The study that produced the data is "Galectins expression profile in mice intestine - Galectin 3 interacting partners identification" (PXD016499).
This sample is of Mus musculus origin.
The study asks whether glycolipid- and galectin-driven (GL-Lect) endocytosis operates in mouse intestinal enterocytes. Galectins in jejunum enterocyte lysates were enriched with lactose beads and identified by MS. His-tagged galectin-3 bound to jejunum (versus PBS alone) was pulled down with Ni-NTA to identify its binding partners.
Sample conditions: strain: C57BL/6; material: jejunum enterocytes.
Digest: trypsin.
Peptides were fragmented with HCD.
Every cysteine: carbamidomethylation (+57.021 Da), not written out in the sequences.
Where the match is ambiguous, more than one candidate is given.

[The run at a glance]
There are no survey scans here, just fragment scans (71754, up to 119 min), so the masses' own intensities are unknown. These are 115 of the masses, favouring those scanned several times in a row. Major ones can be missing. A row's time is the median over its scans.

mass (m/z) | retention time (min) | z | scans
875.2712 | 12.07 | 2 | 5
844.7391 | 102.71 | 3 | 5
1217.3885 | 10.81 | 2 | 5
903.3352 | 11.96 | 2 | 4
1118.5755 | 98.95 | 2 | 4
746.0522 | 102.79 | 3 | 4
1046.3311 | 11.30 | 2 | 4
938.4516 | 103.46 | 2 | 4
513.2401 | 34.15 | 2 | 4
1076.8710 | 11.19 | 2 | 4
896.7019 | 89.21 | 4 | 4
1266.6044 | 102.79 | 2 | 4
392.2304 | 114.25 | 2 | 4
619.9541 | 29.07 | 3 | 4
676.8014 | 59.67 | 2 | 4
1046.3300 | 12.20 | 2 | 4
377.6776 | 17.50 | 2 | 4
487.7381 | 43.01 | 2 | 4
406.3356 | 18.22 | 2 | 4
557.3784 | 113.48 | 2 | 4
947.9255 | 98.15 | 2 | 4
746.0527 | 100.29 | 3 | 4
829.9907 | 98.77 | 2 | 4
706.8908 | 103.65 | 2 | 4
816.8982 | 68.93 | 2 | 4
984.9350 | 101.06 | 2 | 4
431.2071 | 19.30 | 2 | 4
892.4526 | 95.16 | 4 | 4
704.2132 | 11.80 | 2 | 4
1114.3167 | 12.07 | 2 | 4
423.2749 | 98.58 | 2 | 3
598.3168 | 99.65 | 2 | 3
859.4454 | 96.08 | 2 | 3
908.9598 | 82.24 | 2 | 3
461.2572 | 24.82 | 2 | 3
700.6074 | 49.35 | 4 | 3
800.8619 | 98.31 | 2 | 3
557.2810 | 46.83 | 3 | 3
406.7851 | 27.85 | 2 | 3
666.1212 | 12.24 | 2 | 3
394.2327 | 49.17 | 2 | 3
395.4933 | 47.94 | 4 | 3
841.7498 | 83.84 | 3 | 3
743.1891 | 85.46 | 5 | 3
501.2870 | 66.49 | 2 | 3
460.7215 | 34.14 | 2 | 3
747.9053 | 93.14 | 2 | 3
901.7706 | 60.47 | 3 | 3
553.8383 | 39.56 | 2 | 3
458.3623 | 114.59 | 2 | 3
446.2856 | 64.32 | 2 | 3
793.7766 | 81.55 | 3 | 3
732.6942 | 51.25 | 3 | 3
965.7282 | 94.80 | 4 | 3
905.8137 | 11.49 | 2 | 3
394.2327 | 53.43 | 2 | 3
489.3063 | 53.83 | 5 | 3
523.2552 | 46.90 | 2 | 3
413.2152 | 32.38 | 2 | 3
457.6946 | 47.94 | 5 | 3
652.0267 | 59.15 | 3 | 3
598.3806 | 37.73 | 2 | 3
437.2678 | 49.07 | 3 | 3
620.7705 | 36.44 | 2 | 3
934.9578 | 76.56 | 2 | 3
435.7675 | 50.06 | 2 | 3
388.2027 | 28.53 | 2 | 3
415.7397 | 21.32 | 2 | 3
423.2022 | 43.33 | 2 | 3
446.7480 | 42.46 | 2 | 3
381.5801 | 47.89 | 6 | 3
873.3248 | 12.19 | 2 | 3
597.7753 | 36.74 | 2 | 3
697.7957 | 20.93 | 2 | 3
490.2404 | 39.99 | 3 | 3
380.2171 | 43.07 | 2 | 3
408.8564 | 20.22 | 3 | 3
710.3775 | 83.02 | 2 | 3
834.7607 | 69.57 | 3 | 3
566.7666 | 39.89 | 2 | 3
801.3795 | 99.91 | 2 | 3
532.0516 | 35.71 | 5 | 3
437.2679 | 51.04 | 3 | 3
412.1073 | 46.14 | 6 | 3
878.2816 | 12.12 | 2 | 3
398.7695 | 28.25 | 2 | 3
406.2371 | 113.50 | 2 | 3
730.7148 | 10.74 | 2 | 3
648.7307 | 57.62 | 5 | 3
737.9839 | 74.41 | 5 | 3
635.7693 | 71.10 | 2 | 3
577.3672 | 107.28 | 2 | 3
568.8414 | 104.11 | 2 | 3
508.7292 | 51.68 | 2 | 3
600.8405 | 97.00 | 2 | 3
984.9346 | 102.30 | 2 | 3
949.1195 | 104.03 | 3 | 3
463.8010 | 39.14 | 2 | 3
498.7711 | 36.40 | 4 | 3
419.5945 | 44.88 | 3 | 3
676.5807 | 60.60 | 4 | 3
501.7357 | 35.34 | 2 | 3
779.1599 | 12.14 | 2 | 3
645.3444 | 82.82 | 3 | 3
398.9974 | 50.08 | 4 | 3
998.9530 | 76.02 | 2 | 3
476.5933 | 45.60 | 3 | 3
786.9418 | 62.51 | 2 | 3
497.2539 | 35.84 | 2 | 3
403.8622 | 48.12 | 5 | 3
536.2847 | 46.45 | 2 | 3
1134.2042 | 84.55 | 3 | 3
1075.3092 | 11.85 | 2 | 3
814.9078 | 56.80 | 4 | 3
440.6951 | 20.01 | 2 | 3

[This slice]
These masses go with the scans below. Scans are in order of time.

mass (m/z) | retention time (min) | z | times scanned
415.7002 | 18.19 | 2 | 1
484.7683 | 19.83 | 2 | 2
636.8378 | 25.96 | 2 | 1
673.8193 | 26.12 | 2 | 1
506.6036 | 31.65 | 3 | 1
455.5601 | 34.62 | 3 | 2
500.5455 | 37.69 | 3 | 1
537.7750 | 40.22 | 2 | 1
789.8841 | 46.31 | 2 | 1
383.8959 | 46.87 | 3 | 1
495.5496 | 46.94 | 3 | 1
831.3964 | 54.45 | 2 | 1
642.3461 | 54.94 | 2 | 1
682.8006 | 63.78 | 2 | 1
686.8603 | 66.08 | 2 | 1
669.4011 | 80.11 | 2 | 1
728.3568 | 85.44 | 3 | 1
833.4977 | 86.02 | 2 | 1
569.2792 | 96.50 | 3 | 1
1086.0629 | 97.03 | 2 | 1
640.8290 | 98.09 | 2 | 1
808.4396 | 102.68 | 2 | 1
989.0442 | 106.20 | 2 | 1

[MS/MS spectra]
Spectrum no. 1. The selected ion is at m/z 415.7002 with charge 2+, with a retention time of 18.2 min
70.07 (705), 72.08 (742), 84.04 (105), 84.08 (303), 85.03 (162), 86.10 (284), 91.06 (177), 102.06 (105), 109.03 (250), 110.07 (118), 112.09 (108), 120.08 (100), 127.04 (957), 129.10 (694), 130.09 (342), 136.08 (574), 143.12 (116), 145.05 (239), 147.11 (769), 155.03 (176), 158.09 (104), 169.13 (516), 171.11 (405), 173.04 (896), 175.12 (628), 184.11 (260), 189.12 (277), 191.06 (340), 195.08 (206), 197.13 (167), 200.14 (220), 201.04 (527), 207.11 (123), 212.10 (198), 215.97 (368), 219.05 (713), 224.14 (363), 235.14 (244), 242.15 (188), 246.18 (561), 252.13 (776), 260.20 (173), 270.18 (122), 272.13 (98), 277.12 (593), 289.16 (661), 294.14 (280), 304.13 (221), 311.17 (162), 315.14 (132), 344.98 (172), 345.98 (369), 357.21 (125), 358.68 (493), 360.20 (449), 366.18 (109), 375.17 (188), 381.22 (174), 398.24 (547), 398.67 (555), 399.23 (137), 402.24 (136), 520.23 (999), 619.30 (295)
Ion assignments:
175.12  y(1)+ +R
289.16  y(2)+ +N
360.20  y(3)+ +A
520.23  y(4)+ +C
619.30  y(5)+ +V
358.68  y(6)++ +P
212.10  b(2)+ +NP
311.17  b(3)+ +V
158.09  y(1)-NH3+
272.13  y(2)-NH3+
195.08  b(2)-NH3+
294.14  b(3)-NH3+
184.11  a(2)+
70.07  imm(P)
72.08  imm(V)
112.09  imm(R-NH3)
Rank 1: NPVCANR
P(correct): 0.99
Alternatives: none close

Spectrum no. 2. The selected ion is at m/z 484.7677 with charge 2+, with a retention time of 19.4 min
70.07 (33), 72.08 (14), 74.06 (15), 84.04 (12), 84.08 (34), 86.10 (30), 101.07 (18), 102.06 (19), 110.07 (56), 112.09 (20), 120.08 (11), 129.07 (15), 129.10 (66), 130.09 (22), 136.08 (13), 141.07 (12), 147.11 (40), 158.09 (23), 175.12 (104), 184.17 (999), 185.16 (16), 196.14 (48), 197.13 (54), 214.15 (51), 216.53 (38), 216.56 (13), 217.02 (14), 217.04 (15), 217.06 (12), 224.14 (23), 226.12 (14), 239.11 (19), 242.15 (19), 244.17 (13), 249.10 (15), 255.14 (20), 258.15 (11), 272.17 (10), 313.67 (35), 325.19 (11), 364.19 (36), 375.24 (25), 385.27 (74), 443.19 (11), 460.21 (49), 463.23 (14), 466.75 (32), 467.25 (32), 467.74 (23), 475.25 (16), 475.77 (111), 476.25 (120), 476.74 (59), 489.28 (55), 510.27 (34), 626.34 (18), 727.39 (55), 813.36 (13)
Ion assignments:
175.12  y(1)+ +R
375.24  y(3)+ +SI
489.28  y(4)+ +N
626.34  y(5)+ +H
313.67  y(5)++
727.39  y(6)+ +T
364.19  y(6)++
242.15  b(2)+ +QL
158.09  y(1)-NH3+
224.14  b(2)-H2O+
325.19  b(3)-H2O+
463.23  b(4)-NH3+
101.07  a(1)+
214.15  a(2)+
475.77  p-H2O++
476.25  p-NH3++
74.06  imm(T)
84.04  imm(Q-NH3)
86.10  imm(L/I)
110.07  imm(H)
112.09  imm(R-NH3)
Rank 1: QLTHNSIR
P(correct): 0.99
Alternatives: none close

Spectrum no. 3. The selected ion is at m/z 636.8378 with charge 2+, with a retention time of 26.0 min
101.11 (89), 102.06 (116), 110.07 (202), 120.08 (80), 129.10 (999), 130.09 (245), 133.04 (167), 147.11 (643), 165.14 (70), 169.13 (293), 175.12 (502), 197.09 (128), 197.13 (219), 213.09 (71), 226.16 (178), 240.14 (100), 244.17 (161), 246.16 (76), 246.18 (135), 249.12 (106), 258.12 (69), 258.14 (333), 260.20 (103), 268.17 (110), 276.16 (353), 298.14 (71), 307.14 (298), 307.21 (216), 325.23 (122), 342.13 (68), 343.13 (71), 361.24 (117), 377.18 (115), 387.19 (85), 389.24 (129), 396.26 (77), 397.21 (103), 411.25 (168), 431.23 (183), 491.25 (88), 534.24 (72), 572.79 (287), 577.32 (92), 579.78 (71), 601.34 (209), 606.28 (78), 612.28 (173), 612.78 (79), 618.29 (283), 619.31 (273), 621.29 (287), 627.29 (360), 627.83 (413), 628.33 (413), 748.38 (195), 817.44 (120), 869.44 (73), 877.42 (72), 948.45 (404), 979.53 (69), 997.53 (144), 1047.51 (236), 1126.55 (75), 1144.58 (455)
Ion assignments:
147.11  y(1)+ +K
276.16  y(2)+ +E
534.24  y(4)+ +EE
748.38  y(6)+ +LT
877.42  y(7)+ +E
948.45  y(8)+ +A
1047.51  y(9)+ +V
1144.58  y(10)+ +P
572.79  y(10)++
226.16  b(2)+ +KP
325.23  b(3)+ +V
396.26  b(4)+ +A
997.53  b(9)+
1126.55  b(10)+ +E
129.10  y(1)-H2O+
130.09  y(1)-NH3+
258.14  y(2)-H2O+
387.19  y(3)-H2O+
307.21  b(3)-H2O+
979.53  b(9)-H2O+
101.11  a(1)+
627.83  p-H2O++
628.33  p-NH3++
169.13  internal PV-CO
197.13  internal PV
268.17  internal PVA
397.21  internal PVAE
102.06  imm(E)
Rank 1: KPVAELTEEEK
P(correct): 0.99
Alternatives: none close

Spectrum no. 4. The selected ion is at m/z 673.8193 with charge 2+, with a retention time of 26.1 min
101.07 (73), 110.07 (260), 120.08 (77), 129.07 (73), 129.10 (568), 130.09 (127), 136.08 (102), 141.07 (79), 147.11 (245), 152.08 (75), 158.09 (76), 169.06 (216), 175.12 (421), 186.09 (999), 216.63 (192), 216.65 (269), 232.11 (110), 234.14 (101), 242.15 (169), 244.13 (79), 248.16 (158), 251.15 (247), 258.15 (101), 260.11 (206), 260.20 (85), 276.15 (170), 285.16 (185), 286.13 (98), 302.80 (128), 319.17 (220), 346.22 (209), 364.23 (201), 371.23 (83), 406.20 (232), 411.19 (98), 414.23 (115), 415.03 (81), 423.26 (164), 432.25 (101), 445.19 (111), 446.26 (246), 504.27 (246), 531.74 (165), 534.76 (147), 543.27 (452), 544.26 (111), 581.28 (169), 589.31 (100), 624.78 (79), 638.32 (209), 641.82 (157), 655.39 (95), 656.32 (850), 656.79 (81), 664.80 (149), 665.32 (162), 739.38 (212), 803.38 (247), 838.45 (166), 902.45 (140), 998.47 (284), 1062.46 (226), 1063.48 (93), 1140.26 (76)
Ion assignments:
175.12  y(1)+ +R
319.17  y(3)+ +GS
406.20  y(4)+ +S
543.27  y(5)+ +H
803.38  y(7)+ +M[Oxidation]I
902.45  y(8)+ +V
1062.46  y(9)+ +C
531.74  y(9)++
581.28  y(10)++ +V
186.09  b(2)+ +GQ
285.16  b(3)+ +V
445.19  b(4)+ +C
544.26  b(5)+ +V
739.38  y(7)-CH4SO+
838.45  y(8)-CH4SO+
998.47  y(9)-CH4SO+
169.06  b(2)-NH3+
158.09  a(2)+
641.82  p-CH4SO++
664.80  p-H2O++
101.07  imm(Q)
110.07  imm(H)
Rank 1: GQVCVM[Oxidation]IHSGSR
P(correct): 0.99
Alternatives: none close

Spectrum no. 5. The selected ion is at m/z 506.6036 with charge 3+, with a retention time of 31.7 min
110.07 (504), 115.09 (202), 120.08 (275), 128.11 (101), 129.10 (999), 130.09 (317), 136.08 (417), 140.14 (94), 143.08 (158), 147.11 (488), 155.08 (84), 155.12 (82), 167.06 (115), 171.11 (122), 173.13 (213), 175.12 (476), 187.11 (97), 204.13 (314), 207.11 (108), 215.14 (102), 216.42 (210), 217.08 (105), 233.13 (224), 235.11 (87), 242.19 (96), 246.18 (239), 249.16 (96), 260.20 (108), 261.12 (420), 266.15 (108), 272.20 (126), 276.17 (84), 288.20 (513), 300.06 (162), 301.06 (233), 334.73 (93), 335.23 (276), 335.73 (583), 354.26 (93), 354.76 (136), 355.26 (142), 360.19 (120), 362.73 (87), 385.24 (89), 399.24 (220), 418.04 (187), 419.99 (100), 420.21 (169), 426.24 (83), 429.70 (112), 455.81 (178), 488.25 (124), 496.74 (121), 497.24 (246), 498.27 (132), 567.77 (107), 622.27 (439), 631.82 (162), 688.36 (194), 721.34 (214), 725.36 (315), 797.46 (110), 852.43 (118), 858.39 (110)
Ion assignments:
147.11  y(1)+ +K
204.13  y(2)+ +G
420.21  y(4)+ +SE
622.27  y(6)+ +SD
721.34  y(7)+ +V
858.39  y(8)+ +H
429.70  y(8)++
567.77  y(10)++ +LY
631.82  y(11)++ +K
688.36  y(12)++ +L
143.08  b(2)+ +AA
797.46  b(7)+
399.24  b(7)++
129.10  y(1)-H2O+
130.09  y(1)-NH3+
187.11  y(2)-NH3+
115.09  a(2)+
110.07  imm(H)
136.08  imm(Y)
Rank 1: AALKLYHVSDSEGK
P(correct): 0.99
Alternatives: none close

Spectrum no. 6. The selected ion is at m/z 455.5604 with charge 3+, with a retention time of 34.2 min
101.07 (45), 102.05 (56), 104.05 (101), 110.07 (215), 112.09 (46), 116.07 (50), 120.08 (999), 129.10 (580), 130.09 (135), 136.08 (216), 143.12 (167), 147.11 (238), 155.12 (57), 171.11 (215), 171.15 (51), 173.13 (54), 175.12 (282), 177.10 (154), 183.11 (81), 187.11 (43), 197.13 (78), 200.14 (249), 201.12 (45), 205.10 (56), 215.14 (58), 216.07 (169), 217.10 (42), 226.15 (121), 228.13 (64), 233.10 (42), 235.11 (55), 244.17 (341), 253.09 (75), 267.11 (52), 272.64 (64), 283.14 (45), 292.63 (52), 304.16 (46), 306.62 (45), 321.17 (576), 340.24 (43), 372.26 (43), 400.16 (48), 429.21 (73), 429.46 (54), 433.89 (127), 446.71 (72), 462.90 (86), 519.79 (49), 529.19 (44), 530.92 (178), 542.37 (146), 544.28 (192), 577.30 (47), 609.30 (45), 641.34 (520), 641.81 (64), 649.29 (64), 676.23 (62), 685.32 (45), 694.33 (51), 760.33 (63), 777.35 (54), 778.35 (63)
Ion assignments:
147.11  y(1)+ +K
244.17  y(2)+ +P
372.26  y(3)+ +K
542.37  y(5)+ +GL
609.30  y(10)++
400.16  b(3)+ +FDH
676.23  b(5)+ +EM[Oxidation]
129.10  y(1)-H2O+
130.09  y(1)-NH3+
226.15  y(2)-H2O+
235.11  a(2)+
102.05  imm(E)
104.05  imm(M)
110.07  imm(H)
120.08  imm(F)
Rank 1: FDHEM[Oxidation]FGLKPK
P(correct): 0.99
Alternatives: none close

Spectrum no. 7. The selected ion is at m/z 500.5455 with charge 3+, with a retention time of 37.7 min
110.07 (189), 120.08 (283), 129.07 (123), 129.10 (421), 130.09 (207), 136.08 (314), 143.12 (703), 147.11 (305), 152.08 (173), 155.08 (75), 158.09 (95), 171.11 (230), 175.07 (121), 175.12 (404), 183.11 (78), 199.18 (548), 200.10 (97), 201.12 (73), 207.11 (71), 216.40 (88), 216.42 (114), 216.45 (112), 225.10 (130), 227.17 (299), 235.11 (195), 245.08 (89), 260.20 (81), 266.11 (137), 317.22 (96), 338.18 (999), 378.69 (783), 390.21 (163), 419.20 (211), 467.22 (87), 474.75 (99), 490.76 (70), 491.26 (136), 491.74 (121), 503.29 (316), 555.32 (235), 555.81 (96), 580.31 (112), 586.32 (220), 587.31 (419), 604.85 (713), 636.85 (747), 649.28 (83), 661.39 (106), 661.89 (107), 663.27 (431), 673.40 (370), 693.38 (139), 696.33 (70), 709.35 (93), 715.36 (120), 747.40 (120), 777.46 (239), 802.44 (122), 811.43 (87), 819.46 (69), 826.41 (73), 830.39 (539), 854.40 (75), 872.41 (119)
Ion assignments:
175.12  y(1)+ +R
338.18  y(2)+ +Y
467.22  y(3)+ +E
580.31  y(4)+ +I
709.35  y(5)+ +E
872.41  y(6)+ +Y
649.28  y(9)++ +CQH
158.09  y(1)-NH3+
854.40  y(6)-H2O+
175.07  a(2)+
110.07  imm(H)
136.08  imm(Y)
Rank 1: DSCQHYEIEYR
P(correct): 0.99
Alternatives: none close

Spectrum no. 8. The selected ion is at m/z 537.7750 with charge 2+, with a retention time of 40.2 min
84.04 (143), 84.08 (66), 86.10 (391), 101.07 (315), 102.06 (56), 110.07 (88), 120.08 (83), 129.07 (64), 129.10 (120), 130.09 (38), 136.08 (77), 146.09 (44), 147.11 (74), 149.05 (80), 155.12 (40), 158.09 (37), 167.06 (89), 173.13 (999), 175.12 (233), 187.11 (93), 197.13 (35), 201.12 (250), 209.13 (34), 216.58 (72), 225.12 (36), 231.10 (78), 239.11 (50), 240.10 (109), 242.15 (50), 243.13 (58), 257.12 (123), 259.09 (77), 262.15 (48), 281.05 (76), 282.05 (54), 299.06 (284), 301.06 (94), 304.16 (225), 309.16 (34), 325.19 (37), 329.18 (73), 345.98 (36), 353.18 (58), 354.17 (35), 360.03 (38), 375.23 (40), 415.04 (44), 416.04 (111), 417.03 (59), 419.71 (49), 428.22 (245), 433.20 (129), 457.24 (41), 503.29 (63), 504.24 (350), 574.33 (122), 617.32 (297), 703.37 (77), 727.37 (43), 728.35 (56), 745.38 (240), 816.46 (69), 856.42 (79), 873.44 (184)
Ion assignments:
175.12  y(1)+ +R
262.15  y(2)+ +S
375.23  y(3)+ +L
503.29  y(4)+ +Q
574.33  y(5)+ +A
703.37  y(6)+ +E
816.46  y(7)+ +L
259.09  b(2)+ +EE
158.09  y(1)-NH3+
354.17  b(3)-H2O+
102.06  a(1)+
231.10  a(2)+
84.04  imm(E-H2O)
86.10  imm(L/I)
101.07  imm(Q)
Rank 1: EELEAQLSR
P(correct): 0.99
Alternatives: none close

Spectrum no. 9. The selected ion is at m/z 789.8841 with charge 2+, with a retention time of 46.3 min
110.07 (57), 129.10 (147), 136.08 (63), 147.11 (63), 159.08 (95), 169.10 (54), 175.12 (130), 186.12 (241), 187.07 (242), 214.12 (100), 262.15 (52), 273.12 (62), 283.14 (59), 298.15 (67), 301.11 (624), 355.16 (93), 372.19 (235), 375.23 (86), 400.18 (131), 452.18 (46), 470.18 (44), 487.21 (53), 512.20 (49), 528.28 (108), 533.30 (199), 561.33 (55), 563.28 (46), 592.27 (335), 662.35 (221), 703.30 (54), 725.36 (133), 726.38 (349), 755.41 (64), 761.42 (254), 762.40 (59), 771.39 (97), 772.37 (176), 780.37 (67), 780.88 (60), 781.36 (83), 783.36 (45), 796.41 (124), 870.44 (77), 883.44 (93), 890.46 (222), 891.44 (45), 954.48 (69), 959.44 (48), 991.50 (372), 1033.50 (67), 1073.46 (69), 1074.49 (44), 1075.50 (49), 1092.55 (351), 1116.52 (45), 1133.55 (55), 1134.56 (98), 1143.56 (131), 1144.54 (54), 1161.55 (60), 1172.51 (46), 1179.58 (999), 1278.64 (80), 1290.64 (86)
Ion assignments:
175.12  y(1)+ +R
262.15  y(2)+ +S
375.23  y(3)+ +L
533.30  y(5)+ +GT
662.35  y(6)+ +E
761.42  y(7)+ +V
890.46  y(8)+ +E
991.50  y(9)+ +T
1092.55  y(10)+ +T
1179.58  y(11)+ +S
1278.64  y(12)+ +V
187.07  b(2)+ +GE
301.11  b(3)+ +N
400.18  b(4)+ +V
487.21  b(5)+ +S
470.18  b(5)-NH3+
159.08  a(2)+
273.12  a(3)+
372.19  a(4)+
780.88  p-H2O++
186.12  internal NV-CO
214.12  internal NV
Rank 1: GENVSTTEVEGTLSR
P(correct): 0.99
Alternatives: none close

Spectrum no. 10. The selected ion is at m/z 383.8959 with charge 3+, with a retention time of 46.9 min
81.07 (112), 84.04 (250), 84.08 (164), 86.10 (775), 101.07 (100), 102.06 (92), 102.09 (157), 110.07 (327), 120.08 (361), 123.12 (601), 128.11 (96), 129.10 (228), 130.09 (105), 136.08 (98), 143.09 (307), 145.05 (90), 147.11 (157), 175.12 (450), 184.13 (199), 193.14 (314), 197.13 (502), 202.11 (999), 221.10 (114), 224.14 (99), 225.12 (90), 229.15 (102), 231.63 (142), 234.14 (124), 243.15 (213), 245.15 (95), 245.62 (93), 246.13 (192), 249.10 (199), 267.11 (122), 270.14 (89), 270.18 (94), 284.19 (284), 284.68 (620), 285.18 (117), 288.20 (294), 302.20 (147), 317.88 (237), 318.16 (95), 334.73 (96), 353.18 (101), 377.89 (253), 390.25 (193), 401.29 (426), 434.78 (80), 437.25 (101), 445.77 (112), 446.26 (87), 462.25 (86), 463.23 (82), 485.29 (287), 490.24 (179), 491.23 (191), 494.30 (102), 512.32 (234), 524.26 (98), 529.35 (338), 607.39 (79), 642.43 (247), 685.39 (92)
Ion assignments:
175.12  y(1)+ +R
288.20  y(2)+ +L
401.29  y(3)+ +L
529.35  y(4)+ +Q
642.43  y(5)+ +L
390.25  y(6)++ +H
512.32  y(4)-NH3+
445.77  y(7)-H2O++
446.26  y(7)-NH3++
224.14  b(2)-H2O+
225.12  b(2)-NH3+
353.18  b(3)-H2O+
490.24  b(4)-H2O+
491.23  b(4)-NH3+
245.62  b(4)-H2O++
101.07  a(1)+
377.89  p-H2O+++
84.04  imm(E-H2O)
86.10  imm(L/I)
102.06  imm(E)
110.07  imm(H)
Rank 1: QLEHLQLLR
P(correct): 0.99
Alternatives: none close

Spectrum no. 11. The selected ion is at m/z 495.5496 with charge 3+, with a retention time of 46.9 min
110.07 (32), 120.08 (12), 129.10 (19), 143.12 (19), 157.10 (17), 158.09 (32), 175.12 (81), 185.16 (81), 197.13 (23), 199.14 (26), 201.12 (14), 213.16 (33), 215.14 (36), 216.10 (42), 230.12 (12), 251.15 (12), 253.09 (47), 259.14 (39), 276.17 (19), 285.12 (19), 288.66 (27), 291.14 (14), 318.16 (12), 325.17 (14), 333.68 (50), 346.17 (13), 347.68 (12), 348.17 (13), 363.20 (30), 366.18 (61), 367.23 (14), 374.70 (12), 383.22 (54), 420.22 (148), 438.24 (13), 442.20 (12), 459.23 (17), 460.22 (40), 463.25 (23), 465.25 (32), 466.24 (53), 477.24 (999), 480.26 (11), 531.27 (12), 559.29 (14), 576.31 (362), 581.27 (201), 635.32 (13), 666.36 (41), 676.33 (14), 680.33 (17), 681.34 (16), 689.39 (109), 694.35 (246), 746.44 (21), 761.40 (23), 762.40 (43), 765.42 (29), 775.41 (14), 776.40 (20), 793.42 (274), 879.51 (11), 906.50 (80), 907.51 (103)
Ion assignments:
175.12  y(1)+ +R
276.17  y(2)+ +T
420.22  y(4)+ +SG
576.31  y(5)+ +R
288.66  y(5)++
374.70  y(7)++ +TA
442.20  y(11)+++
158.09  y(1)-NH3+
259.14  y(2)-NH3+
559.29  y(5)-NH3+
Rank 1: CWETCTARSGTR
P(correct): 0.90
Alternatives: none close
Likely interfering peptide: SQIHDIVLVGGSTR, charge 3, m/z 494.61; its peaks: b(2)+ 216.10, y(3)+ 363.20, b(4)+ 466.24, y(5)+ 477.24, b(5)+ 581.27, y(7)+ 689.39, b(6)+ 694.35, b(7)+ 793.42, b(8)+ 906.50

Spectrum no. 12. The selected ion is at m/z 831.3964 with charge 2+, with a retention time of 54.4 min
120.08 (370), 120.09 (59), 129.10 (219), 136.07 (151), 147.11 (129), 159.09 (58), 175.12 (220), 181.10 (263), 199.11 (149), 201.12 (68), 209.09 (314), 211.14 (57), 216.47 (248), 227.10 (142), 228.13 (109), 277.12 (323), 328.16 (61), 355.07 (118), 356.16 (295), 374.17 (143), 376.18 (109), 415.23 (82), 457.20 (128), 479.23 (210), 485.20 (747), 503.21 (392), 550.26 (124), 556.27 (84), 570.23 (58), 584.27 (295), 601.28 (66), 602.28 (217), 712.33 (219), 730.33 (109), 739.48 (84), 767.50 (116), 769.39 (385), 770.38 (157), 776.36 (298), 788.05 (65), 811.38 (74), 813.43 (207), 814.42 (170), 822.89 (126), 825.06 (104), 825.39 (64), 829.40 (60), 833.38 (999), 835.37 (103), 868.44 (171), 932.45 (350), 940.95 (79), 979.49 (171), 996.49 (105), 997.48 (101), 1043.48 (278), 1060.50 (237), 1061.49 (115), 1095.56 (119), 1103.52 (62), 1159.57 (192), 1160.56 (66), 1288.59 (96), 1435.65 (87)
Ion assignments:
147.11  y(1)+ +K
479.23  y(4)+ +GM[Oxidation]Q
550.26  y(5)+ +A
776.36  y(7)+ +PE
833.38  y(8)+ +G
932.45  y(9)+ +V
1060.50  y(10)+ +Q
1159.57  y(11)+ +V
1288.59  y(12)+ +E
227.10  b(2)+ +[Acetyl]-SP
374.17  b(3)+ +F
503.21  b(4)+ +E
602.28  b(5)+ +V
730.33  b(6)+ +Q
829.40  b(7)+ +V
129.10  y(1)-H2O+
415.23  y(4)-CH4SO+
868.44  y(9)-CH4SO+
1043.48  y(10)-NH3+
209.09  b(2)-H2O+
356.16  b(3)-H2O+
485.20  b(4)-H2O+
584.27  b(5)-H2O+
712.33  b(6)-H2O+
811.38  b(7)-H2O+
199.11  a(2)+
822.89  p-NH3++
228.13  internal VQ
277.12  internal FE
376.18  internal FEV
120.08  imm(F)
Rank 1: [Acetyl]-SPFEVQVGPEAGM[Oxidation]QK
P(correct): 0.80
Alternatives: none close

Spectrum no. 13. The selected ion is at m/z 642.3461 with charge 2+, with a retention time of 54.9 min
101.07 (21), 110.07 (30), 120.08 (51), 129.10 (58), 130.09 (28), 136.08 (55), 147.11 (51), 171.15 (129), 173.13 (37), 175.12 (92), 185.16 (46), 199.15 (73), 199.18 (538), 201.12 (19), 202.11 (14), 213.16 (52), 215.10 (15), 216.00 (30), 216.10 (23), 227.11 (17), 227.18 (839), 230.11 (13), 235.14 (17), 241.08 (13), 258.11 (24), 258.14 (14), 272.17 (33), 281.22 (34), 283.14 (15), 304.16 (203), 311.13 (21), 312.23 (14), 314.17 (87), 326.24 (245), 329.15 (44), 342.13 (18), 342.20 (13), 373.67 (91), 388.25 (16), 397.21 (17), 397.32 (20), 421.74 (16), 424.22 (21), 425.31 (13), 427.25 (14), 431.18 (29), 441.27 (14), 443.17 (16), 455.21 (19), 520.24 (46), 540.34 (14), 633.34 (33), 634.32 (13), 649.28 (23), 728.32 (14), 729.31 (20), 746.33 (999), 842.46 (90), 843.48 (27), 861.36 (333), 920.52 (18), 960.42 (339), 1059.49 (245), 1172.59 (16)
Ion assignments:
147.11  y(1)+ +K
388.25  y(3)+ +IQ
842.46  y(7)+
421.74  y(7)++
258.11  b(2)+ +QE
329.15  b(3)+ +A
129.10  y(1)-H2O+
130.09  y(1)-NH3+
258.14  y(2)-NH3+
241.08  b(2)-NH3+
311.13  b(3)-H2O+
424.22  b(4)-H2O+
101.07  a(1)+
230.11  a(2)+
633.34  p-H2O++
Rank 1: QEAIPEDIIQK
P(correct): 0.90
Alternatives: none close
Likely interfering peptide: LLVVDPETDER, charge 2, m/z 643.34; its peaks: y(1)+ 175.12, b(2)+ 227.18, y(2)+ 304.16, b(3)+ 326.24, b(4)+ 425.31, y(4)+ 520.24, b(5)+ 540.34, y(5)+ 649.28, y(6)+ 746.33, y(7)+ 861.36, y(8)+ 960.42, y(9)+ 1059.49, y(10)+ 1172.59

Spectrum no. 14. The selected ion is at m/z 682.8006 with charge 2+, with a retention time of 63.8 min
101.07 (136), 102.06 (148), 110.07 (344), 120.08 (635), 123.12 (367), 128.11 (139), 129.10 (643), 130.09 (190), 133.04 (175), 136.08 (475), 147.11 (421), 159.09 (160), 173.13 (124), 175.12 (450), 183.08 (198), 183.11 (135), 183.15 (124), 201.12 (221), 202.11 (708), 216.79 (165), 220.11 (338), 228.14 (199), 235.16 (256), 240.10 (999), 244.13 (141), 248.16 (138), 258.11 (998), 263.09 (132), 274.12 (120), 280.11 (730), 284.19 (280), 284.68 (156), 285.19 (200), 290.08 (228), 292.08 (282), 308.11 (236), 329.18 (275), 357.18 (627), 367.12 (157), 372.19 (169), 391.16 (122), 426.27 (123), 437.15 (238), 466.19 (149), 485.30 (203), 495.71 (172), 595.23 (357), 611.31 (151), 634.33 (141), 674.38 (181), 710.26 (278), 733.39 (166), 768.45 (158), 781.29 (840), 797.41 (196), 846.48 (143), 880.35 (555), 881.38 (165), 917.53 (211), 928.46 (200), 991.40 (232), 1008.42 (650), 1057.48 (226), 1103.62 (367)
Ion assignments:
147.11  y(1)+ +K
248.16  y(2)+ +T
797.41  y(7)+
928.46  y(8)+ +M
1057.48  y(9)+ +E
308.11  b(2)+ +CF
437.15  b(3)+ +E
129.10  y(1)-H2O+
130.09  y(1)-NH3+
133.04  a(1)+
280.11  a(2)+
102.06  imm(E)
120.08  imm(F)
Rank 1: CFEMSSFVETK
P(correct): 0.90
Alternatives: none close

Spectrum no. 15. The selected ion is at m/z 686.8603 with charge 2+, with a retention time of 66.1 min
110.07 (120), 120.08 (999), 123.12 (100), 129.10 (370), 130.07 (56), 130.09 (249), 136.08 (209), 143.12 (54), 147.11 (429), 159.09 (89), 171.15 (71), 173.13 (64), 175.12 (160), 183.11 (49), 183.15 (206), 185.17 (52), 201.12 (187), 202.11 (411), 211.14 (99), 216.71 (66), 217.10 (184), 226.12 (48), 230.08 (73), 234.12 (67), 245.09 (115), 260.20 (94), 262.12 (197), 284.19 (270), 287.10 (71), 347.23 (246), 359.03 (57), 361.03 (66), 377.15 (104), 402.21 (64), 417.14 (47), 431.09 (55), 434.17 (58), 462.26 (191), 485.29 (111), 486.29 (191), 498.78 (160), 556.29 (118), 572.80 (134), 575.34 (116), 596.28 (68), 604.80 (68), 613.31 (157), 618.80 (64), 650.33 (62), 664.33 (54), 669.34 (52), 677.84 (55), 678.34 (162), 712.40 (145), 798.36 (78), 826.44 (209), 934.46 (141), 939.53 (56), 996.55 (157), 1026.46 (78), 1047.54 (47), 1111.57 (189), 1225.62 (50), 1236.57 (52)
Ion assignments:
147.11  y(1)+ +K
347.23  y(3)+ +IS
462.26  y(4)+ +D
934.46  y(8)+
1047.54  y(9)+ +L
572.80  y(10)++ +P
129.10  y(1)-H2O+
130.09  y(1)-NH3+
201.12  a(2)+
159.09  imm(W)
Rank 1: EVPLSAQWDISK
P(correct): 0.98
Alternatives: none close

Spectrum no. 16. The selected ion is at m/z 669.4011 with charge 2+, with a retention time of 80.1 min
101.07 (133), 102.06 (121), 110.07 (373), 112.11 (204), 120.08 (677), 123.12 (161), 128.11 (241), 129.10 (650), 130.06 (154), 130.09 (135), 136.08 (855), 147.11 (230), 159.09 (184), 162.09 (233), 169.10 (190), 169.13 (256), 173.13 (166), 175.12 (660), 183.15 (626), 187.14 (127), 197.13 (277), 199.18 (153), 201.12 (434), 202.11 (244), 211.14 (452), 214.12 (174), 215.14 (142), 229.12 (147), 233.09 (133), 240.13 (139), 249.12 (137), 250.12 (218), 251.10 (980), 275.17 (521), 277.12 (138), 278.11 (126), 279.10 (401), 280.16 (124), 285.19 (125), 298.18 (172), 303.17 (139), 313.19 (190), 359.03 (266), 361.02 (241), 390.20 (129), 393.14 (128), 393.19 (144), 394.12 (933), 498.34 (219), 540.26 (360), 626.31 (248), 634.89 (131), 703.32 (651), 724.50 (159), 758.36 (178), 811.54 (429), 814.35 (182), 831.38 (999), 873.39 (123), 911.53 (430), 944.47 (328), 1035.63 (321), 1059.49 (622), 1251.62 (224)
Ion assignments:
175.12  y(1)+ +R
498.34  y(4)+ +PII
724.50  y(6)+ +LL
811.54  y(7)+ +S
1035.63  y(9)+ +SH
303.17  b(2)+ +[Delta:H(2)C(2)]-IY
390.20  b(3)+ +S
112.11  a(1)+
275.17  a(2)+
110.07  imm(H)
136.08  imm(Y)
Rank 1: [Delta:H(2)C(2)]-IYSHSLLPIIR
P(correct): 0.60
Alternatives: none close

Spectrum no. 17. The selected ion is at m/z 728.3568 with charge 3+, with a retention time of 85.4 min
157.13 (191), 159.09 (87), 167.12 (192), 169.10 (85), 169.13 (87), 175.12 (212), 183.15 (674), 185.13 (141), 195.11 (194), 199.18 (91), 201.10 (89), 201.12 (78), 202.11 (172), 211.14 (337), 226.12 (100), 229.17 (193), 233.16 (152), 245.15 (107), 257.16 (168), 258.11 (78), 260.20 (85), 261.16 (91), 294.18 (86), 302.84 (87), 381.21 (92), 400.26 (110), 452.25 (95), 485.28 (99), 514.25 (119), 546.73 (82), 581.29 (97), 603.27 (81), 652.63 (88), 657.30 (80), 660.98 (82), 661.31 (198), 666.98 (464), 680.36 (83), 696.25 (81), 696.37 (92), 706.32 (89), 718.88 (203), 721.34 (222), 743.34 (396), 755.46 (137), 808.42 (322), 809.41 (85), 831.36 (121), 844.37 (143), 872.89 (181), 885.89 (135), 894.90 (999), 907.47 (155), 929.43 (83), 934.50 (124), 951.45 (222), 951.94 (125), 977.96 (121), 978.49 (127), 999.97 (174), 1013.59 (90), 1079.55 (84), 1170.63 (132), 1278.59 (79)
Ion assignments:
294.18  y(2)+ +FK
381.21  y(3)+ +S
452.25  y(4)+ +A
581.29  y(5)+ +E
680.36  y(6)+ +V
808.42  y(8)+ +GA
743.34  y(15)++
844.37  y(17)++ +SD
894.90  y(18)++ +T
951.45  y(19)++ +I
999.97  y(20)++ +P
666.98  y(20)+++
185.13  b(2)+ +LA
885.89  y(18)-H2O++
167.12  b(2)-H2O+
157.13  a(2)+
514.25  internal PITSD
Rank 1: LAPITSDPTEAAAVGAVEASFK and a calcium ion in place of two protons (+37.947 Da), position not fixed by the fragments
P(correct): 0.90
Alternatives: none close

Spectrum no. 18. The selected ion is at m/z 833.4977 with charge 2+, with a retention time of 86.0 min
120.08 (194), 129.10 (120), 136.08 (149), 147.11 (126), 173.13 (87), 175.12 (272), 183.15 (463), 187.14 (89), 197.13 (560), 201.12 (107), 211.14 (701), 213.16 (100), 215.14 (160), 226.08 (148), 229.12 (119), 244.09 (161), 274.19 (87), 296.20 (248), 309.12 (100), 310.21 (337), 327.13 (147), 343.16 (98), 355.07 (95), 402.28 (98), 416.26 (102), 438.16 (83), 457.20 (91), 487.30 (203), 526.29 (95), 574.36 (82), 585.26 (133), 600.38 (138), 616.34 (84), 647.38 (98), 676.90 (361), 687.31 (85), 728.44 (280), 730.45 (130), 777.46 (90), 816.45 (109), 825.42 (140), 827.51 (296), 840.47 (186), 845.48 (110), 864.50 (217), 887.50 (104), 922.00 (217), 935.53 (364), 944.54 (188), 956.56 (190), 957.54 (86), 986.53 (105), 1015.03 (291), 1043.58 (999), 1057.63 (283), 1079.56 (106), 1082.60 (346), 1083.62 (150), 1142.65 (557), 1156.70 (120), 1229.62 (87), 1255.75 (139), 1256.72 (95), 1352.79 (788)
Ion assignments:
175.12  y(1)+ +R
416.26  y(3)+ +QL
487.30  y(4)+ +A
600.38  y(5)+ +I
728.44  y(6)+ +Q
827.51  y(7)+ +V
956.56  y(8)+ +E
1043.58  y(9)+ +S
1142.65  y(10)+ +V
1255.75  y(11)+ +L
1352.79  y(12)+ +P
676.90  y(12)++
215.14  b(2)+ +IT
197.13  b(2)-H2O+
296.20  b(3)-H2O+
187.14  a(2)+
173.13  internal TV-CO
183.15  internal PL-CO
201.12  internal TV
211.14  internal PL
213.16  internal LV
229.12  internal EV
310.21  internal VPL
526.29  internal PLVSE
Rank 1: ITVPLVSEVQIAQLR
P(correct): 0.99
Alternatives: none close

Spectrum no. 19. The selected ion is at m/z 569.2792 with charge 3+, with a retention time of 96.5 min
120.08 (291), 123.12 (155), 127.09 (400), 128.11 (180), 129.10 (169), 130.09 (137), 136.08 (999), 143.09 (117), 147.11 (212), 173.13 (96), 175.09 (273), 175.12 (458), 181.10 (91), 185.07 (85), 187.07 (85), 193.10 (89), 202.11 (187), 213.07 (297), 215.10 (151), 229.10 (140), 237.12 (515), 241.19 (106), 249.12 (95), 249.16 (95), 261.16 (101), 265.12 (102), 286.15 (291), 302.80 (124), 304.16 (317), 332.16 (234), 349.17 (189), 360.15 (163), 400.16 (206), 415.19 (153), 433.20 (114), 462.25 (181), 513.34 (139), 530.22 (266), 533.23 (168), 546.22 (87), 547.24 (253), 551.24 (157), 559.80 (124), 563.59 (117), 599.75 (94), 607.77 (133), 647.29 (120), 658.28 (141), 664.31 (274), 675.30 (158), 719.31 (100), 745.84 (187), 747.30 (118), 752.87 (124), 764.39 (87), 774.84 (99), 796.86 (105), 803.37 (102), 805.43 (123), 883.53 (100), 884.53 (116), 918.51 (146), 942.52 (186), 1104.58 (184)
Ion assignments:
147.11  y(1)+ +K
349.17  y(3)+ +SD
175.09  y(3)++
462.25  y(4)+ +L
805.43  y(7)+ +ETI
918.51  y(8)+ +I
1104.58  y(9)+ +W
129.10  y(1)-H2O+
130.09  y(1)-NH3+
120.08  imm(F)
Rank 1: AMDFHWIETILSDK
P(correct): 0.90
Alternatives: none close

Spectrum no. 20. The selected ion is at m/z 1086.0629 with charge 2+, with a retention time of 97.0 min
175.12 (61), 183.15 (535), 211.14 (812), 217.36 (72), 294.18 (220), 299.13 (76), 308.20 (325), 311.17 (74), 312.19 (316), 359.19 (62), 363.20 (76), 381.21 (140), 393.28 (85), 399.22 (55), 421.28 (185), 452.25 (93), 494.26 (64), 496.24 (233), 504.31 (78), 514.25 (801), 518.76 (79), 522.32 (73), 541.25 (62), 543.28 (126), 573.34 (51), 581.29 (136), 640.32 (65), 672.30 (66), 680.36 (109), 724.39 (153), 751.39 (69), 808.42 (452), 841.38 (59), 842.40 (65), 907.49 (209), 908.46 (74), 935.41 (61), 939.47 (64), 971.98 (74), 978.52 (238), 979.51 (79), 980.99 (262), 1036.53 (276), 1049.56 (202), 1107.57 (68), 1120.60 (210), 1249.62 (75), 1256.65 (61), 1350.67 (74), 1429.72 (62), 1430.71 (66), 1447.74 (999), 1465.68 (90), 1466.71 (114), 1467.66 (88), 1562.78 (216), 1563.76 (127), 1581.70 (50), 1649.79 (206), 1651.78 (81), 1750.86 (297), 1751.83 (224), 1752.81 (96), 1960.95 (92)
Against scan 17, this peptide measures about 11.94 Da lighter. Recurring here: that scan's y(2)+, y(3)+, y(4)+, y(5)+, y(6)+ and y(8)+.
Ion assignments:
294.18  y(2)+ +FK
381.21  y(3)+ +S
452.25  y(4)+ +A
581.29  y(5)+ +E
680.36  y(6)+ +V
751.39  y(7)+ +A
808.42  y(8)+ +G
907.49  y(9)+ +V
978.52  y(10)+ +A
1049.56  y(11)+ +A
1120.60  y(12)+ +A
1350.67  y(14)+ +TE
1447.74  y(15)+ +P
1562.78  y(16)+ +D
1649.79  y(17)+ +S
1750.86  y(18)+ +T
980.99  y(20)++ +PI
211.14  b(2)+ +[Delta:H(2)C(2)]-LA
308.20  b(3)+ +P
421.28  b(4)+ +I
522.32  b(5)+ +T
724.39  b(7)+ +SD
363.20  y(3)-H2O+
1429.72  y(15)-H2O+
1430.71  y(15)-NH3+
971.98  y(20)-H2O++
504.31  b(5)-H2O+
183.15  a(2)+
393.28  a(4)+
312.19  internal PIT
399.22  internal PITS
514.25  internal PITSD
Rank 1: [Delta:H(2)C(2)]-LAPITSDPTEAAAVGAVEASFK
P(correct): 0.90
Alternatives: none close

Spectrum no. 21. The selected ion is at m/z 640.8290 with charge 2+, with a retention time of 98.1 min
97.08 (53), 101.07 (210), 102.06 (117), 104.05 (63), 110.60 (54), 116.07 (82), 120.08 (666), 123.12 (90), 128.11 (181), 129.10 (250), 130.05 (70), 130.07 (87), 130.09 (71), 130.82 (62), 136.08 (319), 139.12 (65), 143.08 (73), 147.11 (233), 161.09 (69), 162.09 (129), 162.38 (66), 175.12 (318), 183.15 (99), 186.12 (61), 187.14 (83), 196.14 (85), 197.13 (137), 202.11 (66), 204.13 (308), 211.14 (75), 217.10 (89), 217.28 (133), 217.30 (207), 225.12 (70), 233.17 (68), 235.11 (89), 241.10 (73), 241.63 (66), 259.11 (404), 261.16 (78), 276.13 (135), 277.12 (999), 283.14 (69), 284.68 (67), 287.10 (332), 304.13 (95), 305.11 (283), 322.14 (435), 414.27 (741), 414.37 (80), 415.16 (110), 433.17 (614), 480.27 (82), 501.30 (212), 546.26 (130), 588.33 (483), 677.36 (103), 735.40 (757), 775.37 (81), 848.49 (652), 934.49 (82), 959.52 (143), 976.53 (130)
Ion assignments:
147.11  y(1)+ +K
204.13  y(2)+ +G
414.27  y(4)+ +PL
501.30  y(5)+ +S
588.33  y(6)+ +S
735.40  y(7)+ +F
848.49  y(8)+ +L
305.11  b(2)+ +[Acetyl]-DF
433.17  b(3)+ +Q
546.26  b(4)+ +L
129.10  y(1)-H2O+
130.09  y(1)-NH3+
186.12  y(2)-H2O+
959.52  y(9)-NH3+
287.10  b(2)-H2O+
415.16  b(3)-H2O+
130.05  a(1)+
277.12  a(2)+
183.15  internal PL-CO
211.14  internal PL
217.10  internal FS-H2O
233.17  internal LF-CO
235.11  internal FS
261.16  internal LF
276.13  internal FQ
304.13  internal FSS-H2O
322.14  internal FSS
101.07  imm(Q)
120.08  imm(F)
Rank 1: [Acetyl]-DFQLFSSPLGK
P(correct): 0.75
Alternatives: none close

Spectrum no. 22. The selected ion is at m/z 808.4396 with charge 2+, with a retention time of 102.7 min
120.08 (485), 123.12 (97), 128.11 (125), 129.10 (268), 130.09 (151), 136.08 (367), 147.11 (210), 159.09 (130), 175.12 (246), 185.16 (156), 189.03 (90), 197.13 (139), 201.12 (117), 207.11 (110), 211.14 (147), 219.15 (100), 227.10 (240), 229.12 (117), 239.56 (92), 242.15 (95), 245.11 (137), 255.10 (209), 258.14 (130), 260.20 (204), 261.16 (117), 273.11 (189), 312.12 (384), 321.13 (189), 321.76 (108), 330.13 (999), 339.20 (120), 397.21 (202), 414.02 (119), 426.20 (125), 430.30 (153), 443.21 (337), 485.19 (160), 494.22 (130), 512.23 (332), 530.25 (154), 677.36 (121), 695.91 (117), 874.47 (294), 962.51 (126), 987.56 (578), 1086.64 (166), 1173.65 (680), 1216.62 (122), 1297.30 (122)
Ion assignments:
147.11  y(1)+ +K
260.20  y(2)+ +I
430.30  y(4)+ +AV
987.56  y(9)+
1086.64  y(10)+ +V
1173.65  y(11)+ +S
273.11  b(2)+ +[Acetyl]-TE
330.13  b(3)+ +G
443.21  b(4)+ +L
530.25  b(5)+ +S
129.10  y(1)-H2O+
130.09  y(1)-NH3+
255.10  b(2)-H2O+
312.12  b(3)-H2O+
512.23  b(5)-H2O+
245.11  a(2)+
201.12  internal LS
258.14  internal GLS
Rank 1: [Acetyl]-TEGLSVLNQAMAVIK
P(correct): 0.85
Alternatives: none close

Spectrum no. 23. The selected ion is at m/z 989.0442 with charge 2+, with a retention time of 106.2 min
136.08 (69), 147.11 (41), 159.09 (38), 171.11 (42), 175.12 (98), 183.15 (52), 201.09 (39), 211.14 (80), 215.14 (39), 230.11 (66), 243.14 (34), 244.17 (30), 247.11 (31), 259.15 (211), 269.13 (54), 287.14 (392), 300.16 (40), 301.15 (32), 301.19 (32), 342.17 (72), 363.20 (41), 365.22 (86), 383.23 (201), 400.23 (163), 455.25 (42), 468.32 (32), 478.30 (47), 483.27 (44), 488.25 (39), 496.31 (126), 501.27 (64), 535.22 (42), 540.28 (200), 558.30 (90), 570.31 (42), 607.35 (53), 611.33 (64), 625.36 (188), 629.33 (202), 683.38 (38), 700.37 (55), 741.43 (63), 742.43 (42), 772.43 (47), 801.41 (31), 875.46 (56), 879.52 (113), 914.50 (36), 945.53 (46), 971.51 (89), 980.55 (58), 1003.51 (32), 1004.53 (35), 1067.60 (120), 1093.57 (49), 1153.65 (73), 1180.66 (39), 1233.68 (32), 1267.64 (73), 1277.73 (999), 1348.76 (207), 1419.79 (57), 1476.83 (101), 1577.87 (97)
Ion assignments:
175.12  y(1)+ +R
570.31  y(4)+ +TFF
683.38  y(5)+ +L
879.52  y(7)+ +PV
980.55  y(8)+ +T
1067.60  y(9)+ +S
1180.66  y(10)+ +I
1277.73  y(11)+ +P
1348.76  y(12)+ +A
1419.79  y(13)+ +A
1476.83  y(14)+ +G
1577.87  y(15)+ +T
287.14  b(2)+ +[Delta:H(2)C(2)]-LM[Oxidation]
400.23  b(3)+ +I
501.27  b(4)+ +T
558.30  b(5)+ +G
629.33  b(6)+ +A
700.37  b(7)+ +A
269.13  b(2)-H2O+
483.27  b(4)-H2O+
540.28  b(5)-H2O+
611.33  b(6)-H2O+
259.15  a(2)+
183.15  internal PI-CO
211.14  internal PI
215.14  internal IT
230.11  internal TGA
301.15  internal TGAA
Rank 1: [Delta:H(2)C(2)]-LM[Oxidation]ITGAAPISTPVLTFFR
P(correct): 0.90
Alternatives: none close

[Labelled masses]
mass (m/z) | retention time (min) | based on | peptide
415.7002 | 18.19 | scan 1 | NPVCANR
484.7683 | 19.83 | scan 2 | QLTHNSIR
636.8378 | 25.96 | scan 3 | KPVAELTEEEK
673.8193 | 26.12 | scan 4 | GQVCVM[Oxidation]IHSGSR
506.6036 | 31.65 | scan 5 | AALKLYHVSDSEGK
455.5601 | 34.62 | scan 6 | FDHEM[Oxidation]FGLKPK
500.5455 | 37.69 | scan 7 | DSCQHYEIEYR
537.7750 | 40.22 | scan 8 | EELEAQLSR
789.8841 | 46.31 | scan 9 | GENVSTTEVEGTLSR
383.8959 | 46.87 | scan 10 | QLEHLQLLR
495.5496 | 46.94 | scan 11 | CWETCTARSGTR
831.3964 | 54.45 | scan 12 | [Acetyl]-SPFEVQVGPEAGM[Oxidation]QK (uncertain)
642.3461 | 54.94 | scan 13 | QEAIPEDIIQK
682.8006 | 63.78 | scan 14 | CFEMSSFVETK
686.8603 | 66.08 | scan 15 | EVPLSAQWDISK
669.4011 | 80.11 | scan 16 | [Delta:H(2)C(2)]-IYSHSLLPIIR (uncertain)
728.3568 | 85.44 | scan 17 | LAPITSDPTEAAAVGAVEASFK and a calcium ion in place of two protons (+37.947 Da), position not fixed by the fragments
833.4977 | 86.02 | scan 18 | ITVPLVSEVQIAQLR
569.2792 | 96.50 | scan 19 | AMDFHWIETILSDK
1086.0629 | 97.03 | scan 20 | [Delta:H(2)C(2)]-LAPITSDPTEAAAVGAVEASFK
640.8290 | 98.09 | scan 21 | [Acetyl]-DFQLFSSPLGK (uncertain)
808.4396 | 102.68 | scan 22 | [Acetyl]-TEGLSVLNQAMAVIK
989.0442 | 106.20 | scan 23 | [Delta:H(2)C(2)]-LM[Oxidation]ITGAAPISTPVLTFFR